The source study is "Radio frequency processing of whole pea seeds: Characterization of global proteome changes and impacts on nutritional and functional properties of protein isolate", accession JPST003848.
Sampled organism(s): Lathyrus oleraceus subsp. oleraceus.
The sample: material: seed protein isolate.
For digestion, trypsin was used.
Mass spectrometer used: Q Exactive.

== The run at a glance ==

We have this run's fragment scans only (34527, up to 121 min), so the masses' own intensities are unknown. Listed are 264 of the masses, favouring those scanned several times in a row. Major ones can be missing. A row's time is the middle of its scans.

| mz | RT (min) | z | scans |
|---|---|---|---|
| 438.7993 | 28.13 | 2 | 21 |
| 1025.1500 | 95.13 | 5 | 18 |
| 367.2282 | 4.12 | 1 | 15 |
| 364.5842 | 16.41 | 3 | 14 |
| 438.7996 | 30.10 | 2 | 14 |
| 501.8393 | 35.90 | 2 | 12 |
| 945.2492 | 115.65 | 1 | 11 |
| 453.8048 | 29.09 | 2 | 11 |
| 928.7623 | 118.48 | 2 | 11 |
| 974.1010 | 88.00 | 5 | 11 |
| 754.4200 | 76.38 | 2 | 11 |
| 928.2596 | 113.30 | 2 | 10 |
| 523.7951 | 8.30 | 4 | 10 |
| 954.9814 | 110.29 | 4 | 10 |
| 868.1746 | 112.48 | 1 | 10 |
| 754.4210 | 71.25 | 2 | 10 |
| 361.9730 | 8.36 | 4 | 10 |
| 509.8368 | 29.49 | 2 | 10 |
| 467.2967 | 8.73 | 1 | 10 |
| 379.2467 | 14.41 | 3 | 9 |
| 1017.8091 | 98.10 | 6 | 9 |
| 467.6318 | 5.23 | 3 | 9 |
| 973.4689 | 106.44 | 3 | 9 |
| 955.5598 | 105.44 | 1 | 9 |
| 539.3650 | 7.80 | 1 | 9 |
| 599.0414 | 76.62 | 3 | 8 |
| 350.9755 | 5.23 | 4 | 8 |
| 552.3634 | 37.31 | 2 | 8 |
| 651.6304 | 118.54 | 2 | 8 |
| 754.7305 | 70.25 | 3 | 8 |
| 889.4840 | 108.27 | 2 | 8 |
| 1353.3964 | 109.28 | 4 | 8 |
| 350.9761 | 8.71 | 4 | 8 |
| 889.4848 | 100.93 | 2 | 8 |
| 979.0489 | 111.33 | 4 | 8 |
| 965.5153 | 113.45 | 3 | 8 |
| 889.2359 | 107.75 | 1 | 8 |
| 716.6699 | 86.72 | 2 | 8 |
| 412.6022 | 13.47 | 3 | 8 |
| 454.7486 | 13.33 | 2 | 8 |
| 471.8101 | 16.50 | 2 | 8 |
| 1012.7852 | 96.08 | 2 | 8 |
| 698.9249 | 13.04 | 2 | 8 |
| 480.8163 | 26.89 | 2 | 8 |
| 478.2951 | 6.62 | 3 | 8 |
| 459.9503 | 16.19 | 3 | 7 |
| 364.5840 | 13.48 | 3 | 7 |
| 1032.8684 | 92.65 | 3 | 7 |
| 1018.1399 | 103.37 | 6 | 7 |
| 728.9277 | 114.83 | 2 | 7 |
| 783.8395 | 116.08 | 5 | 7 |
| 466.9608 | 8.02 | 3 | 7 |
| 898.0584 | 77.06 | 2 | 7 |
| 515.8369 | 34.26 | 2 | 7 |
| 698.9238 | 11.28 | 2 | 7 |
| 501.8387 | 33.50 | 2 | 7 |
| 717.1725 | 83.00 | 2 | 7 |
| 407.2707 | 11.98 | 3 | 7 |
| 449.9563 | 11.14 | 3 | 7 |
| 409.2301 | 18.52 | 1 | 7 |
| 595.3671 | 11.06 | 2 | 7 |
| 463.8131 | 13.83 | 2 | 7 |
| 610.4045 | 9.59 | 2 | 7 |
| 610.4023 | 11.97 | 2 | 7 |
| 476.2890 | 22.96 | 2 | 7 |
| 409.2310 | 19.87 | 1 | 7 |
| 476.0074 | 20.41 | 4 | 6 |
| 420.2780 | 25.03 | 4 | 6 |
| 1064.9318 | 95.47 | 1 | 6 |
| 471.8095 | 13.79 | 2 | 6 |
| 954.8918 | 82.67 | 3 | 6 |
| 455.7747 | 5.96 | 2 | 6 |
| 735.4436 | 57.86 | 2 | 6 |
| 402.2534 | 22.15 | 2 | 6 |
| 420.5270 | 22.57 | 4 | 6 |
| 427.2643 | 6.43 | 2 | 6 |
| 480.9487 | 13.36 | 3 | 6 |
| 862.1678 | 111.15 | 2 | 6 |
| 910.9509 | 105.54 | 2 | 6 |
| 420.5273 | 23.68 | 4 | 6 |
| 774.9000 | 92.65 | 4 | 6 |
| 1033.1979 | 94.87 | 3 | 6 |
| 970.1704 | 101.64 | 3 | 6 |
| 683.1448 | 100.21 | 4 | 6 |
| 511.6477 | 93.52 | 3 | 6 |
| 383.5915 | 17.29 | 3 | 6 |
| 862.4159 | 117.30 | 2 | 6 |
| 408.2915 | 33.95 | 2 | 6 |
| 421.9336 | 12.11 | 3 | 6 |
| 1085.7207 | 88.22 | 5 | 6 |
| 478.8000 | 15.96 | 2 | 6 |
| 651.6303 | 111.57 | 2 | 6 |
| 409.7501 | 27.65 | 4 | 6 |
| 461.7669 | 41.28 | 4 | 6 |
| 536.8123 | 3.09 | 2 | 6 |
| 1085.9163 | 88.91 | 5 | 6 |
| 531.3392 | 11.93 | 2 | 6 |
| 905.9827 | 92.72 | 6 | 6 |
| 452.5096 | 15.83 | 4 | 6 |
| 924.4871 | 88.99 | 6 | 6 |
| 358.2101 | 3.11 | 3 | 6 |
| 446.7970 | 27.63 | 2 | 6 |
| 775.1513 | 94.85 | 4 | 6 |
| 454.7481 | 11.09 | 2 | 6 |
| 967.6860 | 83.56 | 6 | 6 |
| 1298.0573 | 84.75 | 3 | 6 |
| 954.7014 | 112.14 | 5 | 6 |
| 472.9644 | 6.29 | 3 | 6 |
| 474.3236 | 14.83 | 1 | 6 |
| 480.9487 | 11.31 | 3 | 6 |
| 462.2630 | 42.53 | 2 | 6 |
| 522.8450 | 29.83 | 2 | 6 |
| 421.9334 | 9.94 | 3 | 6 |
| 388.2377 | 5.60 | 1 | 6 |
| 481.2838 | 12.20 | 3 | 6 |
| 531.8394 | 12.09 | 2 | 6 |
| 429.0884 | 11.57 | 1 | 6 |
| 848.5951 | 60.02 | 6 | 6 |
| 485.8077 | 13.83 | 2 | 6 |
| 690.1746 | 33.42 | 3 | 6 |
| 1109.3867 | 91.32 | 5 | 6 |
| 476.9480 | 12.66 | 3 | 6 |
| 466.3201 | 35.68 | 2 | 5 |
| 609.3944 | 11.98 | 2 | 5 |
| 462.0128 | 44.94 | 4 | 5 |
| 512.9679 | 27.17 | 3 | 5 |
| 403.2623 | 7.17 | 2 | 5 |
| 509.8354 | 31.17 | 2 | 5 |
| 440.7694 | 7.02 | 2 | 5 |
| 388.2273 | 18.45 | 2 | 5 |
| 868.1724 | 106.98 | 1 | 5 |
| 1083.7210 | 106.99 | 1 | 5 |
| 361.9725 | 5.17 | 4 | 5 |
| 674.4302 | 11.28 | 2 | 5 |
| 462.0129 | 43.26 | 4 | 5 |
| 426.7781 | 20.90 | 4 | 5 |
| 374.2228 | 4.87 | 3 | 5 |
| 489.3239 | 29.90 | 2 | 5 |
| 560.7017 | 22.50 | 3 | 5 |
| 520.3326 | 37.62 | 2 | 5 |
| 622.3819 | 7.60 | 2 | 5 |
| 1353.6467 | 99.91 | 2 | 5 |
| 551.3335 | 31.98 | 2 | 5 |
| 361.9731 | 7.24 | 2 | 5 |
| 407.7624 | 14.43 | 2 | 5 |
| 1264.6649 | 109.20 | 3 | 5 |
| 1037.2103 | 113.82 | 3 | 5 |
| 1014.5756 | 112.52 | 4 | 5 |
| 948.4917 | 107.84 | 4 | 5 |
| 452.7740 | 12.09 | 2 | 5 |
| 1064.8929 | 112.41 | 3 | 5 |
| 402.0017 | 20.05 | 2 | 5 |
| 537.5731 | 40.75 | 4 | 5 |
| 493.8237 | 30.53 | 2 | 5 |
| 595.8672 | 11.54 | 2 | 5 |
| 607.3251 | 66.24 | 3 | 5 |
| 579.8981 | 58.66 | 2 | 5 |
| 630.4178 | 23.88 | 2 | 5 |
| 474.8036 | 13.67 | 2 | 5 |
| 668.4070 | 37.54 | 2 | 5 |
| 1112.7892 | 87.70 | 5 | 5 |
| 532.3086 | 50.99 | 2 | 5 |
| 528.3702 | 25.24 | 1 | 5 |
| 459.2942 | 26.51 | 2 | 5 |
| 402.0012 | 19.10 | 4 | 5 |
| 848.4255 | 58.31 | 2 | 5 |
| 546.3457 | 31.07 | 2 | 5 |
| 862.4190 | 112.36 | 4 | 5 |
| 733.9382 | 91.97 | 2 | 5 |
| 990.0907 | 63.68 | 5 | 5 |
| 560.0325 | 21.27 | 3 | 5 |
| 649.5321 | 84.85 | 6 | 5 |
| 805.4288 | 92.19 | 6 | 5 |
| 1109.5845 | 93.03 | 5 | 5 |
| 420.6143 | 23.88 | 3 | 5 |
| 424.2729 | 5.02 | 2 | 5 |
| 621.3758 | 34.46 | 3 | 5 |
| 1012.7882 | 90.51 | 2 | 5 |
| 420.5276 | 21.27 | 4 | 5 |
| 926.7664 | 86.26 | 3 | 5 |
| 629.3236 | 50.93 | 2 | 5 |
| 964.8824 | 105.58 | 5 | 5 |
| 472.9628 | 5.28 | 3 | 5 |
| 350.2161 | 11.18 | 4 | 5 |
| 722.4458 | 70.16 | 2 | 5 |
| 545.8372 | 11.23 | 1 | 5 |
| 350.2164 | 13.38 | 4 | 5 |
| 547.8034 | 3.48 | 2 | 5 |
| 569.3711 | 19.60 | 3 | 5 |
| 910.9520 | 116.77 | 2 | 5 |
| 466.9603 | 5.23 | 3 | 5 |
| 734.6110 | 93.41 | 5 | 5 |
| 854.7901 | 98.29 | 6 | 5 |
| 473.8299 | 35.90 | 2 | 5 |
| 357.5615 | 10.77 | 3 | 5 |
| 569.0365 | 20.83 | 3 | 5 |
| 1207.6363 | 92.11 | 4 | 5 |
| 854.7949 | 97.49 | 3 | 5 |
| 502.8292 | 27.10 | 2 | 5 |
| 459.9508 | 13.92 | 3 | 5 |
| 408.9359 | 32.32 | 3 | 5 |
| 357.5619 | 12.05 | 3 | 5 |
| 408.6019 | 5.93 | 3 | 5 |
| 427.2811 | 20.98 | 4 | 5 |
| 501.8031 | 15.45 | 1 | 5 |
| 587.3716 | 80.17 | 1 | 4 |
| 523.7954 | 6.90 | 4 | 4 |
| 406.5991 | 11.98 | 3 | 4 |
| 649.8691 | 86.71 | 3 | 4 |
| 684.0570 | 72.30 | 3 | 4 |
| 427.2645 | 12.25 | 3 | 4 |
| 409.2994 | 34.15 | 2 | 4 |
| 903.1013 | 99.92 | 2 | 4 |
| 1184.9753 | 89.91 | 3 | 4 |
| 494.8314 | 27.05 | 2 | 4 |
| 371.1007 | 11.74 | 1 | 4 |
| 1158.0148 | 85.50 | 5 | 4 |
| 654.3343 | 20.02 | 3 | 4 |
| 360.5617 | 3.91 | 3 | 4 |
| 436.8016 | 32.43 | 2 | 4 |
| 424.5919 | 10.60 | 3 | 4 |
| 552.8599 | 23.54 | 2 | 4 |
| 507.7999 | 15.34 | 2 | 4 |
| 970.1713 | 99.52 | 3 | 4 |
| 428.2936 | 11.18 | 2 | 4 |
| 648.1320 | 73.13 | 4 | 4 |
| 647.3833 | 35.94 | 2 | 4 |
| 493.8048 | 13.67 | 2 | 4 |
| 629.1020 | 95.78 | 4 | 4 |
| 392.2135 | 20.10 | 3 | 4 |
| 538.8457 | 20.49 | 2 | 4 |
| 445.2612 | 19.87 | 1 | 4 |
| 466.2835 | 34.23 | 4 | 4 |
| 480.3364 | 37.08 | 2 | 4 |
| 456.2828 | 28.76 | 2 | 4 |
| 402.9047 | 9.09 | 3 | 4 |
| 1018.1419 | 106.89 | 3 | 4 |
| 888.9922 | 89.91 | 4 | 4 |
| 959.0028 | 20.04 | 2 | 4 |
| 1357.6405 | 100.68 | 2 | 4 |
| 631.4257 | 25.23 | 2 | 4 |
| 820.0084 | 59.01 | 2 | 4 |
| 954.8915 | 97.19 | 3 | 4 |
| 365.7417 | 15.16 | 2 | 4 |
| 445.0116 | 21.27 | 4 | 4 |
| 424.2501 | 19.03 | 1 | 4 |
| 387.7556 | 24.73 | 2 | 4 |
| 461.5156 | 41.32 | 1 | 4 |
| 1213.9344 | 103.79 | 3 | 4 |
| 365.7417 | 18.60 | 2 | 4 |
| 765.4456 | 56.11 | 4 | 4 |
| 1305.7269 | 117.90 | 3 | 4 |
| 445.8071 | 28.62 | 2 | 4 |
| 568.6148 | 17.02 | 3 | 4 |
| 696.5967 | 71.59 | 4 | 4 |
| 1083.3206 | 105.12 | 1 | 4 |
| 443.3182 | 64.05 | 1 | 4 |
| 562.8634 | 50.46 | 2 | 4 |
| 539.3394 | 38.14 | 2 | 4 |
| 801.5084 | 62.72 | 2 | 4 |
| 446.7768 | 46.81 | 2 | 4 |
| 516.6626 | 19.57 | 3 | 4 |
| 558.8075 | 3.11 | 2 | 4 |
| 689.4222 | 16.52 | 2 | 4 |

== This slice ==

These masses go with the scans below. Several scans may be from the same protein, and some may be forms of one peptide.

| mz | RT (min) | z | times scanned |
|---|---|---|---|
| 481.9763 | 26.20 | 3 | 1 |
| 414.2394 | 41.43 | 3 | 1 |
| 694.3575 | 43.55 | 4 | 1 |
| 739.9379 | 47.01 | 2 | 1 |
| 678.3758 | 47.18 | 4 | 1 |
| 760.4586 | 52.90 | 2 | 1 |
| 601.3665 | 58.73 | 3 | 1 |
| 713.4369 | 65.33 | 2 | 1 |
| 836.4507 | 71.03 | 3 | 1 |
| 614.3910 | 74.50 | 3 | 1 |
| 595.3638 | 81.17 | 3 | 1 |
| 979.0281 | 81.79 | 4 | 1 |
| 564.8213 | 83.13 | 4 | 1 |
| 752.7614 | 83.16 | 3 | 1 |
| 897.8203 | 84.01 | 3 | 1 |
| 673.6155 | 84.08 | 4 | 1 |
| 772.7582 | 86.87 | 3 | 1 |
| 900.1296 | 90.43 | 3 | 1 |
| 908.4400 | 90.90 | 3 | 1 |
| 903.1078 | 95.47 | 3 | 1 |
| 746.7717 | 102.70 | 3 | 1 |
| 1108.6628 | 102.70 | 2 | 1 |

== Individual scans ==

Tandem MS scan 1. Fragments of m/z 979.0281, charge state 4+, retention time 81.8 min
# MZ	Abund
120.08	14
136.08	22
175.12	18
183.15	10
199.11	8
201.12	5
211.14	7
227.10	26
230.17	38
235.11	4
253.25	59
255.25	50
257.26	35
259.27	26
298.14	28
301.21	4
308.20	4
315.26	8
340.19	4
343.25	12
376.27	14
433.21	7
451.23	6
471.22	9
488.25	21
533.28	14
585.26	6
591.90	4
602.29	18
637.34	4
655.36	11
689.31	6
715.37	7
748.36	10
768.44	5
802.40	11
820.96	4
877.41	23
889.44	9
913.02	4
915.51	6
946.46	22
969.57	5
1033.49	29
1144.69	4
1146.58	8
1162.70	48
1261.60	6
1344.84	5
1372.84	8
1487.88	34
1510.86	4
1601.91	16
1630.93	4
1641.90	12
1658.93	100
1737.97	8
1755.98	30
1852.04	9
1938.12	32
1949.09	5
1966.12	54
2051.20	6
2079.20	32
Peak annotations: 120.08 = immonium F, 136.08 = immonium Y, 175.12 = y1, 183.15 = internal PI-28, 199.11 = internal PE-28, 201.12 = internal IS, 211.14 = internal PI, 227.10 = internal PE, 230.17 = whole tag, 235.11 = internal AY, 298.14 = internal PEA, 308.20 = internal PPI, 315.26 = a1, 340.19 = internal LPE, 343.25 = b1, 471.22 = y4-17, 488.25 = y4, 585.26 = y5-17, 602.29 = y5, 689.31 = internal PEAYLD, 715.37 = y6, 802.40 = y7, 820.96 = b12-18(2+), 889.44 = y8, 946.46 = y9, 1033.49 = y10, 1144.69 = b7-18, 1146.58 = y11, 1162.70 = b7, 1261.60 = y12, 1344.84 = a9, 1372.84 = b9, 1601.91 = b11, 1630.93 = a12, 1641.90 = b12-17, 1658.93 = b12, 1737.97 = b13-18, 1755.98 = b13, 1938.12 = a15, 1949.09 = b15-17, 1966.12 = b15, 2051.20 = a16, 2079.20 = b16
Candidate peptides:
1) [TMT6plex]-IFNGSGK[TMT6plex]PIDNGPPILPEAYLDISGSSINPSER (confidence 0.99)

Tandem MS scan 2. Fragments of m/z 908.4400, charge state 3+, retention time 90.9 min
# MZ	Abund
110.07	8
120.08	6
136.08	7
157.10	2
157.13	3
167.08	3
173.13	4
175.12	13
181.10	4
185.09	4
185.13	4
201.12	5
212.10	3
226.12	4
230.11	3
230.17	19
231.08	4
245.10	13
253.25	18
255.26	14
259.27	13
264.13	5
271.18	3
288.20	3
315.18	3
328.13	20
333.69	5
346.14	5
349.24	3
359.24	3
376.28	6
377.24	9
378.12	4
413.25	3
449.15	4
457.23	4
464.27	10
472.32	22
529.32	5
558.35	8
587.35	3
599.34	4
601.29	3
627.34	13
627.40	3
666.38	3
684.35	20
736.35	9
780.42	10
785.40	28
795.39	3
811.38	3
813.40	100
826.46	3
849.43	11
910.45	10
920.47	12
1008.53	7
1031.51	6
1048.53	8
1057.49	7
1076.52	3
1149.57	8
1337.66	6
Peak annotations: 120.08 = immonium F, 136.08 = immonium Y, 157.13 = internal AL-28, 173.13 = internal TV-28, 175.12 = y1, 185.13 = internal AL, 201.12 = internal TV, 212.10 = internal TQ-18, 230.11 = internal TQ, 230.17 = whole tag, 245.10 = internal PM[+15.9949], 271.18 = y2-17, 288.20 = y2, 328.13 = internal PM[+15.9949]T-18, 346.14 = internal PM[+15.9949]T, 349.24 = a1, 359.24 = y3, 377.24 = b1, 378.12 = internal LC[+45.9877]D, 449.15 = internal ALC[+45.9877]D, 464.27 = b2, 472.32 = y4, 587.35 = y5, 599.34 = a3, 627.34 = b3, 684.35 = b4, 736.35 = y6, 785.40 = a5, 795.39 = b5-18, 813.40 = b5, 849.43 = y7, 910.45 = b6, 920.47 = y8, 1031.51 = y9-17, 1048.53 = y9, 1057.49 = b7, 1149.57 = y10, 1337.66 = y12
Candidate peptides:
1) [+229.1629]-FSYGEPM[+15.9949]TVESTTQALC[+45.9877]DLALR (confidence 0.90)

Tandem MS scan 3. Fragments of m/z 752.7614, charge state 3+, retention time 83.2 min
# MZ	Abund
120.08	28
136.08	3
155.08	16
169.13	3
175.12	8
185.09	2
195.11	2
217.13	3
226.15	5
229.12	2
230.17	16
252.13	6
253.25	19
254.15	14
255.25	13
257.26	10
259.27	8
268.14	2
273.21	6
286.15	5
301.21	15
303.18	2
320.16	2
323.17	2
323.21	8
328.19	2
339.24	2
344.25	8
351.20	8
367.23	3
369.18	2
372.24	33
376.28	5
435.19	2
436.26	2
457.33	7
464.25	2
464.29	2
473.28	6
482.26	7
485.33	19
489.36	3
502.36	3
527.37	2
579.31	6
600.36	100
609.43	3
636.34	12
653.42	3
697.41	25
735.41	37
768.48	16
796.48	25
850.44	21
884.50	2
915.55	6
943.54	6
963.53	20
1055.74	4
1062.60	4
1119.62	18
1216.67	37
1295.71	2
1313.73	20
Peak annotations: 120.08 = immonium F, 136.08 = immonium Y, 155.08 = internal PG, 175.12 = y1, 195.11 = internal PP, 229.12 = internal ID, 230.17 = whole tag, 252.13 = internal PPG, 254.15 = internal PGV, 273.21 = a1, 286.15 = y2-17, 301.21 = b1, 303.18 = y2, 320.16 = internal VYG, 328.19 = internal VID, 344.25 = a2, 351.20 = internal PPGV, 367.23 = internal PGVI, 372.24 = b2, 435.19 = internal DVYG, 457.33 = a3, 464.29 = internal PPGVI, 473.28 = y4, 482.26 = y8(2+), 485.33 = b3, 579.31 = internal PPGVID, 600.36 = b4, 636.34 = y5, 697.41 = b5, 735.41 = y6, 768.48 = a6, 796.48 = b6, 850.44 = y7, 915.55 = a7, 943.54 = b7, 963.53 = y8, 1062.60 = y9, 1119.62 = y10, 1216.67 = y11, 1295.71 = y12-18, 1313.73 = y12
Candidate peptides:
1) [TMT6plex]-AAIDPVFPPGVIDVYGIQR (confidence 0.99)

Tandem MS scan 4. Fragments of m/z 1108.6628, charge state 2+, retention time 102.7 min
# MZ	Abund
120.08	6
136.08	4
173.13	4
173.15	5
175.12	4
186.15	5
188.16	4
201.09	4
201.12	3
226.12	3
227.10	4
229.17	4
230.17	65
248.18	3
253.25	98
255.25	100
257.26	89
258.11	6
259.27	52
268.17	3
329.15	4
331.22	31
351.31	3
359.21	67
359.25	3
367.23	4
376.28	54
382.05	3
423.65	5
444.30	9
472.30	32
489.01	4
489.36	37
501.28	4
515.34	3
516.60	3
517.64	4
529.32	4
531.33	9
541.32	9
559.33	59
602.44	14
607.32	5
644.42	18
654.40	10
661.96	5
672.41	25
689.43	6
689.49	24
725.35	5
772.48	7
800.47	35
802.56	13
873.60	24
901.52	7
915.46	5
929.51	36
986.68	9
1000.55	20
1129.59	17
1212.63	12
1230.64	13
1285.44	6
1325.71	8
Peak annotations: 173.13 = internal LS-28, 201.09 = internal EA, 201.12 = internal LS, 230.17 = whole tag, 258.11 = internal QE, 329.15 = internal QEA, 331.22 = a1, 359.21 = b1, 359.25 = y1-17, 376.28 = y1, 444.30 = a2, 472.30 = b2, 489.36 = y2, 531.33 = a3, 541.32 = b3-18, 559.33 = b3, 602.44 = y3, 644.42 = a4, 654.40 = b4-18, 672.41 = b4, 772.48 = a5, 800.47 = b5, 802.56 = y5, 873.60 = y6, 901.52 = a6, 929.51 = b6, 986.68 = y7, 1000.55 = b7, 1129.59 = b8, 1212.63 = b9-18, 1230.64 = b9, 1325.71 = b10-18
Candidate peptides:
1) [TMT6plex]-ELSLQEAETIALSILK[TMT6plex] (confidence 0.99)

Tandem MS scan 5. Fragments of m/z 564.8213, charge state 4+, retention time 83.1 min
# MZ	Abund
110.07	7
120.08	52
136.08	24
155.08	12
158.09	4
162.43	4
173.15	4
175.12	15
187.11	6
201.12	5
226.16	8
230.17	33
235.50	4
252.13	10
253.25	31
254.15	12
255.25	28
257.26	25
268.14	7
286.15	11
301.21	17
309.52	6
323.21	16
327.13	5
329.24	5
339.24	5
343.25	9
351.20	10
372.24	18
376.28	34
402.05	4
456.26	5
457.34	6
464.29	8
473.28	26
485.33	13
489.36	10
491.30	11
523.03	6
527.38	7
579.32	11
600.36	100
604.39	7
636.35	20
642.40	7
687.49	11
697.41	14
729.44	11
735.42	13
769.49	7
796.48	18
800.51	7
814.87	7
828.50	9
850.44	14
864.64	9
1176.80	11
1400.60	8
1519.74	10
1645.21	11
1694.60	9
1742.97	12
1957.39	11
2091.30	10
The same neutral mass as scan 3, in a different charge state and at about the same time. The peaks in common include that scan's b4, b5, b6, y1, y4, y5, y6 and y7.
Peak annotations: 120.08 = immonium F, 136.08 = immonium Y, 155.08 = internal PG, 158.09 = y1-17, 175.12 = y1, 230.17 = whole tag, 252.13 = internal PPG, 254.15 = internal PGV, 286.15 = y2-17, 301.21 = b1, 351.20 = internal PPGV, 372.24 = b2, 456.26 = y4-17, 457.34 = a3, 464.29 = internal PPGVI, 473.28 = y4, 485.33 = b3, 579.32 = internal PPGVID, 600.36 = b4, 636.35 = y5, 697.41 = b5, 735.42 = y6, 796.48 = b6, 850.44 = y7
Candidate peptides:
1) [TMT6plex]-AAIDPVFPPGVIDVYGIQR (confidence 0.99)

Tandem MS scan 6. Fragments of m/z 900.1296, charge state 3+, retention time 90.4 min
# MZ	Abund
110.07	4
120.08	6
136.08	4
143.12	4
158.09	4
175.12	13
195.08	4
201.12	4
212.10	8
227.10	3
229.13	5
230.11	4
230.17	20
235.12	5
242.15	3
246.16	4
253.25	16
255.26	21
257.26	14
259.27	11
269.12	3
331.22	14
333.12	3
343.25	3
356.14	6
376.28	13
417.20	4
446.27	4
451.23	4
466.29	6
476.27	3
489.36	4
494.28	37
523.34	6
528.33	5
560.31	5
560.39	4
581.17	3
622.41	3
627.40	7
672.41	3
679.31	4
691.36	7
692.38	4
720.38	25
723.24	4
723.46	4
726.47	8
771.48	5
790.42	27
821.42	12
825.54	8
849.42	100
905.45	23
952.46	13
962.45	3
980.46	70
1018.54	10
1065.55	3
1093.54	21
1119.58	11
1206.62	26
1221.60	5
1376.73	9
Peak annotations: 136.08 = immonium Y, 158.09 = y1-17, 175.12 = y1, 201.12 = internal IS, 212.10 = internal QT-18, 227.10 = internal PE, 230.11 = internal QT, 230.17 = whole tag, 242.15 = internal IQ, 246.16 = y2, 331.22 = b1, 333.12 = internal MNS, 356.14 = internal PEE, 417.20 = internal STID, 446.27 = y4, 466.29 = a2, 476.27 = b2-18, 494.28 = b2, 560.31 = y5, 691.36 = y6, 692.38 = a4, 720.38 = b4, 790.42 = y7, 821.42 = a5, 849.42 = b5, 905.45 = y8, 952.46 = a6, 962.45 = b6-18, 980.46 = b6, 1018.54 = y9, 1065.55 = a7, 1093.54 = b7, 1119.58 = y10, 1206.62 = y11, 1221.60 = b8, 1376.73 = y13
Candidate peptides:
1) [TMT6plex]-TYPEEMIQTGISTIDVMNSIAR (confidence 0.99)

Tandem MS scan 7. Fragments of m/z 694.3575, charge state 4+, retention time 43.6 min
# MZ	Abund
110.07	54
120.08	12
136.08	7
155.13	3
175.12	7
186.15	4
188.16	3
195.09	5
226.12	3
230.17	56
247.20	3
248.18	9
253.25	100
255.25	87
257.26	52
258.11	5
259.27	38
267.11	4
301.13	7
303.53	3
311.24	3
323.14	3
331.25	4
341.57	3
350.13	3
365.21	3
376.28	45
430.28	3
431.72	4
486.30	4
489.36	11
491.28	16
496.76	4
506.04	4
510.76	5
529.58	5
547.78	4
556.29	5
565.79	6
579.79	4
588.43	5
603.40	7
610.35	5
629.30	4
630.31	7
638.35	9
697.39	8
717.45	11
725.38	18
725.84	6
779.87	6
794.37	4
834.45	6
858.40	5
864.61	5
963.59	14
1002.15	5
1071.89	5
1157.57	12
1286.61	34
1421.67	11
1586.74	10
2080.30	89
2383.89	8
Peak annotations: 110.07 = immonium H, 120.08 = immonium F, 136.08 = immonium Y, 230.17 = whole tag, 376.28 = y1, 431.72 = b5(2+), 489.36 = y2, 491.28 = b2, 510.76 = b7(2+), 529.58 = b11(3+), 603.40 = y3, 610.35 = a3, 638.35 = b3, 697.39 = a4, 717.45 = y4, 725.38 = b4, 1157.57 = b8, 1286.61 = b9, 1586.74 = b11
Candidate peptides:
1) [TMT6plex]-FNFSHGTHEYHQETLNNLK[TMT6plex] (confidence 0.99)

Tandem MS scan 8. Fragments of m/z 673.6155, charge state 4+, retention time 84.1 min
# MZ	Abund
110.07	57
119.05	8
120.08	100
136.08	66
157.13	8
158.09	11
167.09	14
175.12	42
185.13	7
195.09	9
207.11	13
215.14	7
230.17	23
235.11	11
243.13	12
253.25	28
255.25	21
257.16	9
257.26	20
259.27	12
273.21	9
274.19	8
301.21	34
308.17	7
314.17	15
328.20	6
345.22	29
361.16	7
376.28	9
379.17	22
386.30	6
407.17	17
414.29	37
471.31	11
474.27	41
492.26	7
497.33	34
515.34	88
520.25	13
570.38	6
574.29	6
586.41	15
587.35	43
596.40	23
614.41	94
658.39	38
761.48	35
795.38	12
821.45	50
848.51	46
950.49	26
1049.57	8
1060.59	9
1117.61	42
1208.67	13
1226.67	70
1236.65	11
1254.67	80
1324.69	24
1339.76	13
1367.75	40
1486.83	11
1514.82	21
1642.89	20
Peak annotations: 110.07 = immonium H, 120.08 = immonium F, 136.08 = immonium Y, 157.13 = internal AL-28, 158.09 = y1-17, 167.09 = internal GH-28, 175.12 = y1, 185.13 = internal AL, 195.09 = internal GH, 207.11 = internal FS-28, 215.14 = internal IT, 230.17 = whole tag, 235.11 = internal FS, 243.13 = internal LE, 257.16 = y2-17, 273.21 = a1, 274.19 = y2, 301.21 = b1, 308.17 = internal GHL, 314.17 = internal ALE, 328.20 = y3-17, 345.22 = y3, 386.30 = a2, 407.17 = internal PDGH, 414.29 = b2, 474.27 = y4, 497.33 = b3-18, 515.34 = b3, 520.25 = internal PDGHL, 586.41 = a4, 587.35 = y5, 596.40 = b4-18, 614.41 = b4, 658.39 = y6, 761.48 = b5, 821.45 = y7, 848.51 = b6, 950.49 = y8, 1049.57 = y9, 1060.59 = b8, 1117.61 = b9, 1226.67 = a10, 1236.65 = b10-18, 1254.67 = b10, 1324.69 = y11, 1339.76 = a11, 1367.75 = b11, 1486.83 = a12, 1514.82 = b12, 1642.89 = b13
Candidate peptides:
1) [TMT6plex]-AITVFSPDGHLFQVEYALEAVR (confidence 0.99)

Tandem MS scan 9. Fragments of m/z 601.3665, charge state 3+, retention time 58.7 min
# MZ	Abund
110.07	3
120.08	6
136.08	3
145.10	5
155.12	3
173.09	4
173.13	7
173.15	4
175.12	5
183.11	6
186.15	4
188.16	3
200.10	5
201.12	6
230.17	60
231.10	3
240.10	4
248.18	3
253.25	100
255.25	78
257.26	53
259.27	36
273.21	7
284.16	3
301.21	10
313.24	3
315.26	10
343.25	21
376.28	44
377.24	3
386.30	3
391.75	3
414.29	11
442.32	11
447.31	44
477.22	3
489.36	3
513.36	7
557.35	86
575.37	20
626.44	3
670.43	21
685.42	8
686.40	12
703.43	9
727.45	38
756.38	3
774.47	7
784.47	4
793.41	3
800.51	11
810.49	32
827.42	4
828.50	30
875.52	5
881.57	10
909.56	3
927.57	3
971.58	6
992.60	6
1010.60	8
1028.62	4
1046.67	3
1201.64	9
Peak annotations: 145.10 = internal TA-28, 173.09 = internal TA, 173.13 = internal TV-28, 183.11 = internal TV-18, 200.10 = internal AQ, 201.12 = internal TV, 230.17 = whole tag, 315.26 = a1, 343.25 = b1, 376.28 = y1, 442.32 = b2, 447.31 = y2, 557.35 = b3, 575.37 = y3, 670.43 = b4, 685.42 = y4-18, 686.40 = y4-17, 703.43 = y4, 727.45 = b5, 774.47 = y5, 800.51 = a6, 810.49 = b6-18, 828.50 = b6, 875.52 = y6, 909.56 = b7-18, 927.57 = b7, 1010.60 = b8-18, 1028.62 = b8
Candidate peptides:
1) [TMT6plex]-LVDIGTVTAQQAK[TMT6plex] (confidence 0.99)

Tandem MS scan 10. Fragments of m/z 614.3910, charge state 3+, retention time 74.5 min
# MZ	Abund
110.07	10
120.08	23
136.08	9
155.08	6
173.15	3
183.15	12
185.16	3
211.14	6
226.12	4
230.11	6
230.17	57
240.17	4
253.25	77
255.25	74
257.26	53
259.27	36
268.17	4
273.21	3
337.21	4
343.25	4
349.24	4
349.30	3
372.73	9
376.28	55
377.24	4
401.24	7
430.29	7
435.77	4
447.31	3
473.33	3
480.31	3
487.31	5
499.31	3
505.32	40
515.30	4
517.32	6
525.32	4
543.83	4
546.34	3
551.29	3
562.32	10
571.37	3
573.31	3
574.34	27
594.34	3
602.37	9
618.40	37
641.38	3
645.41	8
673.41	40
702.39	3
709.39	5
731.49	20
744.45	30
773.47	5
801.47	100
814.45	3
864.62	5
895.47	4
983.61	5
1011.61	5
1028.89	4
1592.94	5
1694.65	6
Peak annotations: 155.08 = internal GP, 183.15 = internal PL-28, 211.14 = internal PL, 226.12 = internal AGP, 230.17 = whole tag, 268.17 = internal GPL, 376.28 = y1, 430.29 = b2, 487.31 = y2-18, 499.31 = b3-18, 505.32 = y2, 517.32 = b3, 546.34 = a4, 574.34 = b4, 618.40 = y3, 645.41 = a5, 673.41 = b5, 731.49 = y4, 744.45 = b6, 773.47 = a7, 801.47 = b7, 983.61 = a9, 1011.61 = b9
Candidate peptides:
1) [TMT6plex]-TVSGVAGPLVILEK[TMT6plex] (confidence 0.99)

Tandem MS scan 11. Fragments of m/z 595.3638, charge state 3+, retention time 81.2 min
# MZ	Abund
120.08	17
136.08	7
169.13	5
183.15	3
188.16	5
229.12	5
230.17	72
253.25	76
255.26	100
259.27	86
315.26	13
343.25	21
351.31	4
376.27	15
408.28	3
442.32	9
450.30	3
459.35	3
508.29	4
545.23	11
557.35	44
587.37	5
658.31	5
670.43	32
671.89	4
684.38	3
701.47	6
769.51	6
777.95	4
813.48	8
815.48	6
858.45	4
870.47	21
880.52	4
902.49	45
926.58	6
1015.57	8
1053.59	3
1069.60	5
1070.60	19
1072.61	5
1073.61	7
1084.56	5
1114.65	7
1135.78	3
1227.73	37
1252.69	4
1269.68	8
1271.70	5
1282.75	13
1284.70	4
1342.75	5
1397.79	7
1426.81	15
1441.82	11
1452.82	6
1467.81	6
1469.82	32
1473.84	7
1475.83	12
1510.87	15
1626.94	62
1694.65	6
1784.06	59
Peak annotations: -
Candidate peptides: none found

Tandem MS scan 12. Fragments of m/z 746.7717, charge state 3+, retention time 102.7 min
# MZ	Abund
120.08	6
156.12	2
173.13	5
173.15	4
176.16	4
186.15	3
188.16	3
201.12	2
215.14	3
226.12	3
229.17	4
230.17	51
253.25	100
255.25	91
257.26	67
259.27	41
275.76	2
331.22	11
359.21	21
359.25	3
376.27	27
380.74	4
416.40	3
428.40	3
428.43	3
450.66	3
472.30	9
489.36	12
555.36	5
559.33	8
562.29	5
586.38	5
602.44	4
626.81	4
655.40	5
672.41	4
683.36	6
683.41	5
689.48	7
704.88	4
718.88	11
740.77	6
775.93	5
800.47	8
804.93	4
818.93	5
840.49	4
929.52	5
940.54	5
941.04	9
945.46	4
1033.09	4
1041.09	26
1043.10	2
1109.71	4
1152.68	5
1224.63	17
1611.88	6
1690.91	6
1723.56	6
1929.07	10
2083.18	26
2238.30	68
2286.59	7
Peak annotations: -
Candidate peptides: none found

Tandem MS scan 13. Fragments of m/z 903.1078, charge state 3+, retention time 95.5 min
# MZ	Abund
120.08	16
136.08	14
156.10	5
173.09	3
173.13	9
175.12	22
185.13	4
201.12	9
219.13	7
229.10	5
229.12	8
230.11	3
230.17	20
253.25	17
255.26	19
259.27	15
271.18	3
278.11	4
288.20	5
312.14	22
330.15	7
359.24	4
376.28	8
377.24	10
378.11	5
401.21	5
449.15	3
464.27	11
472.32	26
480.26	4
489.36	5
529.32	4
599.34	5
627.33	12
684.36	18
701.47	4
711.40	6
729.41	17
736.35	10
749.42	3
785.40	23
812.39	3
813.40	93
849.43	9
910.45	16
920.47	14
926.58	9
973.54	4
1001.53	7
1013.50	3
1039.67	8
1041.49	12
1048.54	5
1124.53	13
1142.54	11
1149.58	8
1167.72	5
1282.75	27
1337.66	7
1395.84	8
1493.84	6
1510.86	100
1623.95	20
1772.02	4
Compared with scan 2, this peptide measures about 16.00 Da lighter. The peaks in common include scan 2's y3, y4, y6, y7, y8, y9, y10 and y12. Shifted by that mass: that scan's b7 to 1041.49.
Peak annotations: 120.08 = immonium F, 136.08 = immonium Y, 173.13 = internal TV-28, 175.12 = y1, 185.13 = internal AL, 201.12 = internal TV, 229.10 = internal PM, 229.12 = internal VE, 230.11 = internal TQ, 230.17 = whole tag, 271.18 = y2-17, 288.20 = y2, 312.14 = internal PMT-18, 330.15 = internal PMT, 359.24 = y3, 377.24 = b1, 378.11 = internal LC[+45.9877]D, 449.15 = internal ALC[+45.9877]D, 464.27 = b2, 472.32 = y4, 599.34 = a3, 627.33 = b3, 684.36 = b4, 736.35 = y6, 785.40 = a5, 813.40 = b5, 849.43 = y7, 910.45 = b6, 920.47 = y8, 1013.50 = a7, 1041.49 = b7, 1048.54 = y9, 1124.53 = b8-18, 1142.54 = b8, 1149.58 = y10, 1337.66 = y12
Candidate peptides:
1) [+229.1629]-FSYGEPMTVESTTQALC[+45.9877]DLALR (confidence 0.90)

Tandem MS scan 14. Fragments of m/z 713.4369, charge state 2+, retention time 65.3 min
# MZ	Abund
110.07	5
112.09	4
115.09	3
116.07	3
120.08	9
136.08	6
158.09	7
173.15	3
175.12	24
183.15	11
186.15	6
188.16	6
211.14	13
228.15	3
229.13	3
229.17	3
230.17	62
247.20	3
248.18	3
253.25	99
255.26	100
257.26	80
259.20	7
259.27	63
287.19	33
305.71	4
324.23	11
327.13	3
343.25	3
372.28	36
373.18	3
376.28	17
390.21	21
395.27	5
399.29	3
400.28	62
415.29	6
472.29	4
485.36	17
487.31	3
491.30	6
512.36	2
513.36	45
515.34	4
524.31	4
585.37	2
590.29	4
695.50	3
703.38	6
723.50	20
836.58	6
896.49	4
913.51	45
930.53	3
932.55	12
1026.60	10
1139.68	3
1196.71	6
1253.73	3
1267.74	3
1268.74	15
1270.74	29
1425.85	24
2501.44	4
Peak annotations: 112.09 = immonium R-17, 158.09 = y1-17, 175.12 = y1, 229.13 = y2-17, 230.17 = whole tag, 259.20 = a1, 287.19 = b1, 324.23 = internal LIP, 372.28 = a2, 373.18 = y4-17, 390.21 = y4, 395.27 = internal PILA, 400.28 = b2, 485.36 = a3, 513.36 = b3, 524.31 = internal PILAE, 590.29 = y6, 695.50 = a5, 703.38 = y7, 723.50 = b5, 836.58 = b6, 896.49 = y9-17, 913.51 = y9, 1026.60 = y10, 1139.68 = y11
Candidate peptides:
1) [TMT6plex]-GLIPILAEGSAR (confidence 0.99)

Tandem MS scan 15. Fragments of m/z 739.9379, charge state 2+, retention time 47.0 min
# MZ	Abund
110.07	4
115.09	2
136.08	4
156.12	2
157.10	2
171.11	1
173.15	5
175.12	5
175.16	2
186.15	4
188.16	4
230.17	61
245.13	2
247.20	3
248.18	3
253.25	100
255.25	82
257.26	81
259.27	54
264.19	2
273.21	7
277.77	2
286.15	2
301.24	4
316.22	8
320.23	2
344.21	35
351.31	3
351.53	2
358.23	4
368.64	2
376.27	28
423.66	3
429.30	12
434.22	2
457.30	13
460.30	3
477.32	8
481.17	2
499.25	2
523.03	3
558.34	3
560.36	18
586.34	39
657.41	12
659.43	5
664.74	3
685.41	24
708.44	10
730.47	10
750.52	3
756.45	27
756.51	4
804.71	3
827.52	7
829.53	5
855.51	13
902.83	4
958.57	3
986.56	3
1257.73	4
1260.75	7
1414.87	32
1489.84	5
Peak annotations: 230.17 = whole tag, 316.22 = a1, 344.21 = b1, 376.27 = y1, 429.30 = a2, 457.30 = b2, 460.30 = y2-17, 477.32 = y2, 558.34 = a3, 560.36 = y3-64, 586.34 = b3, 657.41 = a4, 659.43 = y4-64, 685.41 = b4, 730.47 = y5-64, 756.45 = b5, 827.52 = a6, 829.53 = y6-64, 855.51 = b6, 958.57 = y7-64
Candidate peptides:
1) [TMT6plex]-NIEVAVM[Oxidation]TK[TMT6plex] (confidence 0.99)

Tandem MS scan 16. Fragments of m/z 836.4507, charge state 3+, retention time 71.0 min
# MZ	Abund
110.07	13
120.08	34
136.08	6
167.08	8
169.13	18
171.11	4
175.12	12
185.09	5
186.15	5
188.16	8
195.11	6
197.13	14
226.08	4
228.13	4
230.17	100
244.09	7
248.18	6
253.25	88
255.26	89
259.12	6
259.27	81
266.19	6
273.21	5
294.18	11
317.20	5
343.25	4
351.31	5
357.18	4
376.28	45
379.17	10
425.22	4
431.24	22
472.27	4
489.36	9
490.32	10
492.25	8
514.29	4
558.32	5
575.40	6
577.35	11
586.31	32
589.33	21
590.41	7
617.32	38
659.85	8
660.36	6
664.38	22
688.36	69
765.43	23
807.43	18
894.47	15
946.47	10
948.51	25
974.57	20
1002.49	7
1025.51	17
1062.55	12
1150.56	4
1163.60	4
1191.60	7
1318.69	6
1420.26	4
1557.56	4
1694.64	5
Peak annotations: 120.08 = immonium F, 230.17 = whole tag, 273.21 = a1, 376.28 = y1, 472.27 = b3, 489.36 = y2, 558.32 = a4, 586.31 = b4, 590.41 = y3, 974.57 = y7
Candidate peptides:
1) [TMT6plex]-AGNNPFDGFTPSVPTGETLK[TMT6plex] (confidence 0.90)
Probable co-eluting peptide: [TMT6plex]-SNWAFLNEPPVMETSSNK[TMT6plex]/3 at m/z 837.10, with 431.24 = b2, 490.32 = y2, 577.35 = y3, 617.32 = b3, 664.38 = y4, 688.36 = b4, 765.43 = y5, 894.47 = y6, 948.51 = b6, 1025.51 = y7, 1062.55 = b7, 1191.60 = b8, 1318.69 = y10

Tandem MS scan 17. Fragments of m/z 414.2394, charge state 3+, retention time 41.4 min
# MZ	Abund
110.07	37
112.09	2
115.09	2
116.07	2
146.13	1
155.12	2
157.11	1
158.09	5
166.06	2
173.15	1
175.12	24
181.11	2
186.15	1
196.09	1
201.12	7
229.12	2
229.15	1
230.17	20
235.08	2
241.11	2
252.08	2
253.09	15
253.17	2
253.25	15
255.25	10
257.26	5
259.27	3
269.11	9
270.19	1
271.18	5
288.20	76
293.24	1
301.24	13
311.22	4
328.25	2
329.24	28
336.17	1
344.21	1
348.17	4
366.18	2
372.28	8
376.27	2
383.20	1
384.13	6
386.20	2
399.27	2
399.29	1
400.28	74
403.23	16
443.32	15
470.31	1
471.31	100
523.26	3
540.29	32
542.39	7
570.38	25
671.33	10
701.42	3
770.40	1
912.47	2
Peak annotations: 110.07 = immonium H, 112.09 = immonium R-17, 157.11 = y1-18, 158.09 = y1-17, 175.12 = y1, 201.12 = internal DL-28, 229.12 = internal DL, 230.17 = whole tag, 241.11 = internal MH-28, 253.09 = internal HD, 269.11 = internal MH, 270.19 = y2-18, 271.18 = y2-17, 288.20 = y2, 301.24 = a1, 329.24 = b1, 336.17 = y5(2+), 366.18 = internal HDL, 372.28 = a2, 384.13 = internal MHD, 386.20 = y3-17, 400.28 = b2, 403.23 = y3, 443.32 = a3, 471.31 = b3, 523.26 = y4-17, 540.29 = y4, 542.39 = a4, 570.38 = b4, 671.33 = y5, 701.42 = b5, 770.40 = y6, 912.47 = y8
Candidate peptides:
1) [TMT6plex]-VAAVMHDLR (confidence 0.99)

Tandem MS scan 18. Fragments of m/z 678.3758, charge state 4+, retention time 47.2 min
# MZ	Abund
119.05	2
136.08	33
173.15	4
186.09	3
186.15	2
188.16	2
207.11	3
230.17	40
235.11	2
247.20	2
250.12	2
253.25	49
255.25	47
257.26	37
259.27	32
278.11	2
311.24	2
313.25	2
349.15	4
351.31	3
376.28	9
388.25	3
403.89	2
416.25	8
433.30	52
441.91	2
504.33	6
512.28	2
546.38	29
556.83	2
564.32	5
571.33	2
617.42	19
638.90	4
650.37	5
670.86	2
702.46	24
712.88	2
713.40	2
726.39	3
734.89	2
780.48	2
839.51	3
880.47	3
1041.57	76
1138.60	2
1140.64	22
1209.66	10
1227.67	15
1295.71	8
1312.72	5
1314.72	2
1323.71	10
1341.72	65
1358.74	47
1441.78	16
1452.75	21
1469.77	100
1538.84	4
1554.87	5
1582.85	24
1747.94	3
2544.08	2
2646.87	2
Peak annotations: 136.08 = immonium Y, 186.09 = internal AN, 207.11 = internal YA-28, 230.17 = whole tag, 235.11 = internal YA, 250.12 = internal NY-28, 278.11 = internal NY, 349.15 = internal YAN, 376.28 = y1, 433.30 = y2, 512.28 = b5-18(2+), 546.38 = y3, 617.42 = y4, 702.46 = b2, 726.39 = b9-18(2+), 780.48 = y5, 839.51 = b3, 1041.57 = b5, 1140.64 = b6, 1209.66 = b7-18, 1227.67 = b7, 1323.71 = b8-18, 1341.72 = b8, 1441.78 = a9, 1452.75 = b9-17, 1469.77 = b9, 1554.87 = a10, 1582.85 = b10
Candidate peptides:
1) [TMT6plex]-K[TMT6plex]DHSDVSNQLYANYAIGK[TMT6plex] (confidence 0.99)

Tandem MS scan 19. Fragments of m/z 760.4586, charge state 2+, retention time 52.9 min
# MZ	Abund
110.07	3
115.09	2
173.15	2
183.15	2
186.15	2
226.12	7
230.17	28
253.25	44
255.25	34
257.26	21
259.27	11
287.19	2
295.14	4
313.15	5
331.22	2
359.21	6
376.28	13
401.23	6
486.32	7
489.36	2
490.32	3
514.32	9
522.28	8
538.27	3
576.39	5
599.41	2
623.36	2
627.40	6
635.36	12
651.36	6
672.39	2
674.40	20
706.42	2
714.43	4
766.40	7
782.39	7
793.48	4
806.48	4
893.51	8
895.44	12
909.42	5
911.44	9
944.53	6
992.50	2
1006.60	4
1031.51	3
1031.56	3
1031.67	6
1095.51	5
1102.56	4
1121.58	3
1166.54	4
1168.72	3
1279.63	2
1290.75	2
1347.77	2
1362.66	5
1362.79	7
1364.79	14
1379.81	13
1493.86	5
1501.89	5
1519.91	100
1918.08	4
Peak annotations: 230.17 = whole tag, 287.19 = b1, 376.28 = y1, 401.23 = b2, 486.32 = a3, 489.36 = y2, 514.32 = b3, 576.39 = y3, 599.41 = a4, 627.40 = b4, 714.43 = b5, 806.48 = y5, 893.51 = y6, 944.53 = b7, 1006.60 = y7, 1031.56 = b8, 1519.91 = precursor
Candidate peptides:
1) [TMT6plex]-GNLLSTESLK[TMT6plex] (confidence 0.90)

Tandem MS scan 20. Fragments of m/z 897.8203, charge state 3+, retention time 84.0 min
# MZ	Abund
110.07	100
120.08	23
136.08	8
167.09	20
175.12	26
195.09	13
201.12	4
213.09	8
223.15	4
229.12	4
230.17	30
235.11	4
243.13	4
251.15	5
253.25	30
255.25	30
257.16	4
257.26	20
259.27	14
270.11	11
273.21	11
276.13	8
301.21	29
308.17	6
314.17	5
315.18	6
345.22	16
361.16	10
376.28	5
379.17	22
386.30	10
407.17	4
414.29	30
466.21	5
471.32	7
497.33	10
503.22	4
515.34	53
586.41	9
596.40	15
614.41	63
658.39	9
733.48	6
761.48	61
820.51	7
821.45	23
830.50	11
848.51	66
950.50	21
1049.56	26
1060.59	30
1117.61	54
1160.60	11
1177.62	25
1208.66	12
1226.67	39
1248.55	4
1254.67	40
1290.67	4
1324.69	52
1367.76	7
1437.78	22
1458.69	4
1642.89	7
The same neutral mass as scan 8, at another charge and at about the same time. Shared peaks include scan 8's b13, y1, y3, y6, y7, y8, y9 and y11.
Peak annotations: 110.07 = immonium H, 120.08 = immonium F, 136.08 = immonium Y, 167.09 = internal GH-28, 175.12 = y1, 195.09 = internal GH, 201.12 = internal TV, 213.09 = internal PD, 223.15 = internal HL-28, 229.12 = internal VE, 230.17 = whole tag, 235.11 = internal FS, 243.13 = internal LE, 251.15 = internal HL, 257.16 = y2-17, 270.11 = internal PDG, 273.21 = a1, 276.13 = internal FQ, 301.21 = b1, 308.17 = internal GHL, 314.17 = internal ALE, 345.22 = y3, 386.30 = a2, 407.17 = internal PDGH, 414.29 = b2, 497.33 = b3-18, 515.34 = b3, 586.41 = a4, 596.40 = b4-18, 614.41 = b4, 658.39 = y6, 733.48 = a5, 761.48 = b5, 820.51 = a6, 821.45 = y7, 830.50 = b6-18, 848.51 = b6, 950.50 = y8, 1049.56 = y9, 1060.59 = b8, 1117.61 = b9, 1160.60 = y10-17, 1177.62 = y10, 1226.67 = a10, 1254.67 = b10, 1324.69 = y11, 1367.76 = b11, 1437.78 = y12, 1642.89 = b13
Candidate peptides:
1) [TMT6plex]-AITVFSPDGHLFQVEYALEAVR (confidence 0.99)

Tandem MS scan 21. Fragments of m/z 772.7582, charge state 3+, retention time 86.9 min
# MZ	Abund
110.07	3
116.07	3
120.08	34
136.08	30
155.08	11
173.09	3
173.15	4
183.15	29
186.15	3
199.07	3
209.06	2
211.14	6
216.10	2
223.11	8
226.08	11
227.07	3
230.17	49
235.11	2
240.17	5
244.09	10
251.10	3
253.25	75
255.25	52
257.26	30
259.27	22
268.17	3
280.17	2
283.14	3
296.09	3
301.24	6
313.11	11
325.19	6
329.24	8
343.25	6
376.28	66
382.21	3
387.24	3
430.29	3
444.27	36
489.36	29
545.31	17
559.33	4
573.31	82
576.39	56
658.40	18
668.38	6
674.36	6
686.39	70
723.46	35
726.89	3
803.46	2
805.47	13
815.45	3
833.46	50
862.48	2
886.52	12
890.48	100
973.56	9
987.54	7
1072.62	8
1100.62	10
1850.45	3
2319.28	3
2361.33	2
Peak annotations: 120.08 = immonium F, 136.08 = immonium Y, 155.08 = internal GP, 183.15 = internal PI-28, 211.14 = internal PI, 216.10 = internal NE-28, 223.11 = internal SY-28, 226.08 = internal NE-18, 230.17 = whole tag, 235.11 = internal FS, 244.09 = internal NE, 251.10 = internal SY, 268.17 = internal GPI, 301.24 = a1, 325.19 = internal PIN, 329.24 = b1, 376.28 = y1, 382.21 = internal GPIN, 444.27 = b2, 489.36 = y2, 545.31 = a3, 573.31 = b3, 576.39 = y3, 658.40 = a4, 668.38 = b4-18, 686.39 = b4, 723.46 = y4, 805.47 = a5, 815.45 = b5-18, 833.46 = b5, 862.48 = a6, 886.52 = y5, 890.48 = b6, 973.56 = y6, 987.54 = b7, 1072.62 = a8, 1100.62 = b8
Candidate peptides:
1) [TMT6plex]-VDEIFGPINESYFSIK[TMT6plex] (confidence 0.99)

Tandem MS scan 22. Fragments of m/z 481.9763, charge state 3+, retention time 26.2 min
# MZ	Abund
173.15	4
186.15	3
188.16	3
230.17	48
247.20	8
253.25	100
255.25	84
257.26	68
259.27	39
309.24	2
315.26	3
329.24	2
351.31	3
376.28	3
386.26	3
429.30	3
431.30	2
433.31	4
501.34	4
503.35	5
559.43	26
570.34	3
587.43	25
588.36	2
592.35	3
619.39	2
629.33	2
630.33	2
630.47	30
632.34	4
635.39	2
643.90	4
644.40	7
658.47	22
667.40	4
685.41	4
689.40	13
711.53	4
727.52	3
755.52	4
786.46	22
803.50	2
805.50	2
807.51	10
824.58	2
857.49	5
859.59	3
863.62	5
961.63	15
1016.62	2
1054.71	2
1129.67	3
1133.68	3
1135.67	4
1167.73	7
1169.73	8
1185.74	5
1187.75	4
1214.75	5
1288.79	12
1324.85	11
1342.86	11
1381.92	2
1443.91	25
Peak annotations: 230.17 = whole tag, 559.43 = a1, 570.34 = internal PK[TMT6plex]D, 587.43 = b1, 592.35 = y3, 630.47 = a2, 658.47 = b2, 667.40 = internal PPK[TMT6plex]D, 689.40 = y4, 727.52 = a3, 755.52 = b3, 786.46 = y5, 857.49 = y6, 1324.85 = b6, 1443.91 = precursor
Candidate peptides:
1) [TMT6plex]-K[TMT6plex]APPK[TMT6plex]DT (confidence 0.85)

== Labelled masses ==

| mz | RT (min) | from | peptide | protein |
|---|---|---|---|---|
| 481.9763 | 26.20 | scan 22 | [TMT6plex]-K[TMT6plex]APPK[TMT6plex]DT | Proteasome subunit alpha type (A0A9D5AU69) |
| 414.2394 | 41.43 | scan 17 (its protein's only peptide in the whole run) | [TMT6plex]-VAAVMHDLR | Major facilitator superfamily (MFS) profile domain-containing protein (A0A9D5BGL9) (rests on one peptide) |
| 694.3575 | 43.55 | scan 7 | [TMT6plex]-FNFSHGTHEYHQETLNNLK[TMT6plex] | Pyruvate kinase (A0A9D4YNY4) |
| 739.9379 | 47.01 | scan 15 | [TMT6plex]-NIEVAVM[Oxidation]TK[TMT6plex] | Proteasome subunit alpha type (A0A9D5AU69) |
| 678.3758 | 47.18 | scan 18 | [TMT6plex]-K[TMT6plex]DHSDVSNQLYANYAIGK[TMT6plex] | Vacuolar proton pump subunit B (A0A9D4WFA1) |
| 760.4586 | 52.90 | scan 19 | [TMT6plex]-GNLLSTESLK[TMT6plex] | NAD(P)-binding domain-containing protein (A0A9D5ADC7) |
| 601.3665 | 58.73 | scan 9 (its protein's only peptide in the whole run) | [TMT6plex]-LVDIGTVTAQQAK[TMT6plex] | NADH dehydrogenase [ubiquinone] iron-sulfur protein 2 (A0A9D4WYW1) (rests on one peptide) |
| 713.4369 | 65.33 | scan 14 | [TMT6plex]-GLIPILAEGSAR | Pyruvate kinase (A0A9D4YNY4) |
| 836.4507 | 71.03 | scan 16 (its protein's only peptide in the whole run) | [TMT6plex]-AGNNPFDGFTPSVPTGETLK[TMT6plex] | USP (rests on one peptide) |
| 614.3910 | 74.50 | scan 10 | [TMT6plex]-TVSGVAGPLVILEK[TMT6plex] | Vacuolar proton pump subunit B (A0A9D4WFA1) |
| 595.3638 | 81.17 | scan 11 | not assigned | - |
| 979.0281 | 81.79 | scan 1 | [TMT6plex]-IFNGSGK[TMT6plex]PIDNGPPILPEAYLDISGSSINPSER | Vacuolar proton pump subunit B (A0A9D4WFA1) |
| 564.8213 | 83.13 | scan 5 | [TMT6plex]-AAIDPVFPPGVIDVYGIQR | NAD(P)-binding domain-containing protein (A0A9D5ADC7) |
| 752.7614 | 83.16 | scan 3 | [TMT6plex]-AAIDPVFPPGVIDVYGIQR | NAD(P)-binding domain-containing protein (A0A9D5ADC7) |
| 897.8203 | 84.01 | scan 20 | [TMT6plex]-AITVFSPDGHLFQVEYALEAVR | Proteasome subunit alpha type (A0A9D5AU69) |
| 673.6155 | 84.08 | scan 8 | [TMT6plex]-AITVFSPDGHLFQVEYALEAVR | Proteasome subunit alpha type (A0A9D5AU69) |
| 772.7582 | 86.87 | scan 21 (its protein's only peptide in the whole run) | [TMT6plex]-VDEIFGPINESYFSIK[TMT6plex] | H/ACA ribonucleoprotein complex subunit (A0A9D4XUL8) (rests on one peptide) |
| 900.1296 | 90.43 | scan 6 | [TMT6plex]-TYPEEMIQTGISTIDVMNSIAR | Vacuolar proton pump subunit B (A0A9D4WFA1) |
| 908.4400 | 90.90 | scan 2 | [+229.1629]-FSYGEPM[+15.9949]TVESTTQALC[+45.9877]DLALR | Proteasome subunit alpha type (A0A9D4WHI6) |
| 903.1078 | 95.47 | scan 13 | [+229.1629]-FSYGEPMTVESTTQALC[+45.9877]DLALR | Proteasome subunit alpha type (A0A9D4WHI6) |
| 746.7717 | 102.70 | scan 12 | not assigned | - |
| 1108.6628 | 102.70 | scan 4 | [TMT6plex]-ELSLQEAETIALSILK[TMT6plex] | Proteasome subunit alpha type (A0A9D4WHI6) |

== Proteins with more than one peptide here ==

- Scans 1, 6, 10 and 18: 4 peptides of Vacuolar proton pump subunit B (KIW84_066255, A0A9D4WFA1). These scans cover residues 55-68, 137-191 and 424-441 of its 521 residues.
- Scans 2, 4 and 13: 2 peptides of Proteasome subunit alpha type (KIW84_066217, A0A9D4WHI6). These scans cover residues 101-122 and 186-201 of its 237 residues.
- Scans 3, 5 and 19: 2 peptides of NAD(P)-binding domain-containing protein (KIW84_051155, A0A9D5ADC7). These scans cover residues 110-119 and 265-283 of its 290 residues.
- Scans 7 and 14: 2 peptides of Pyruvate kinase (KIW84_011328, A0A9D4YNY4). These scans cover residues 51-69 and 451-462 of its 510 residues.
- Scans 8, 15, 20 and 22: 3 peptides of Proteasome subunit alpha type (KIW84_043071, A0A9D5AU69). These scans cover residues 7-28, 204-212 and 243-249 of its 249 residues.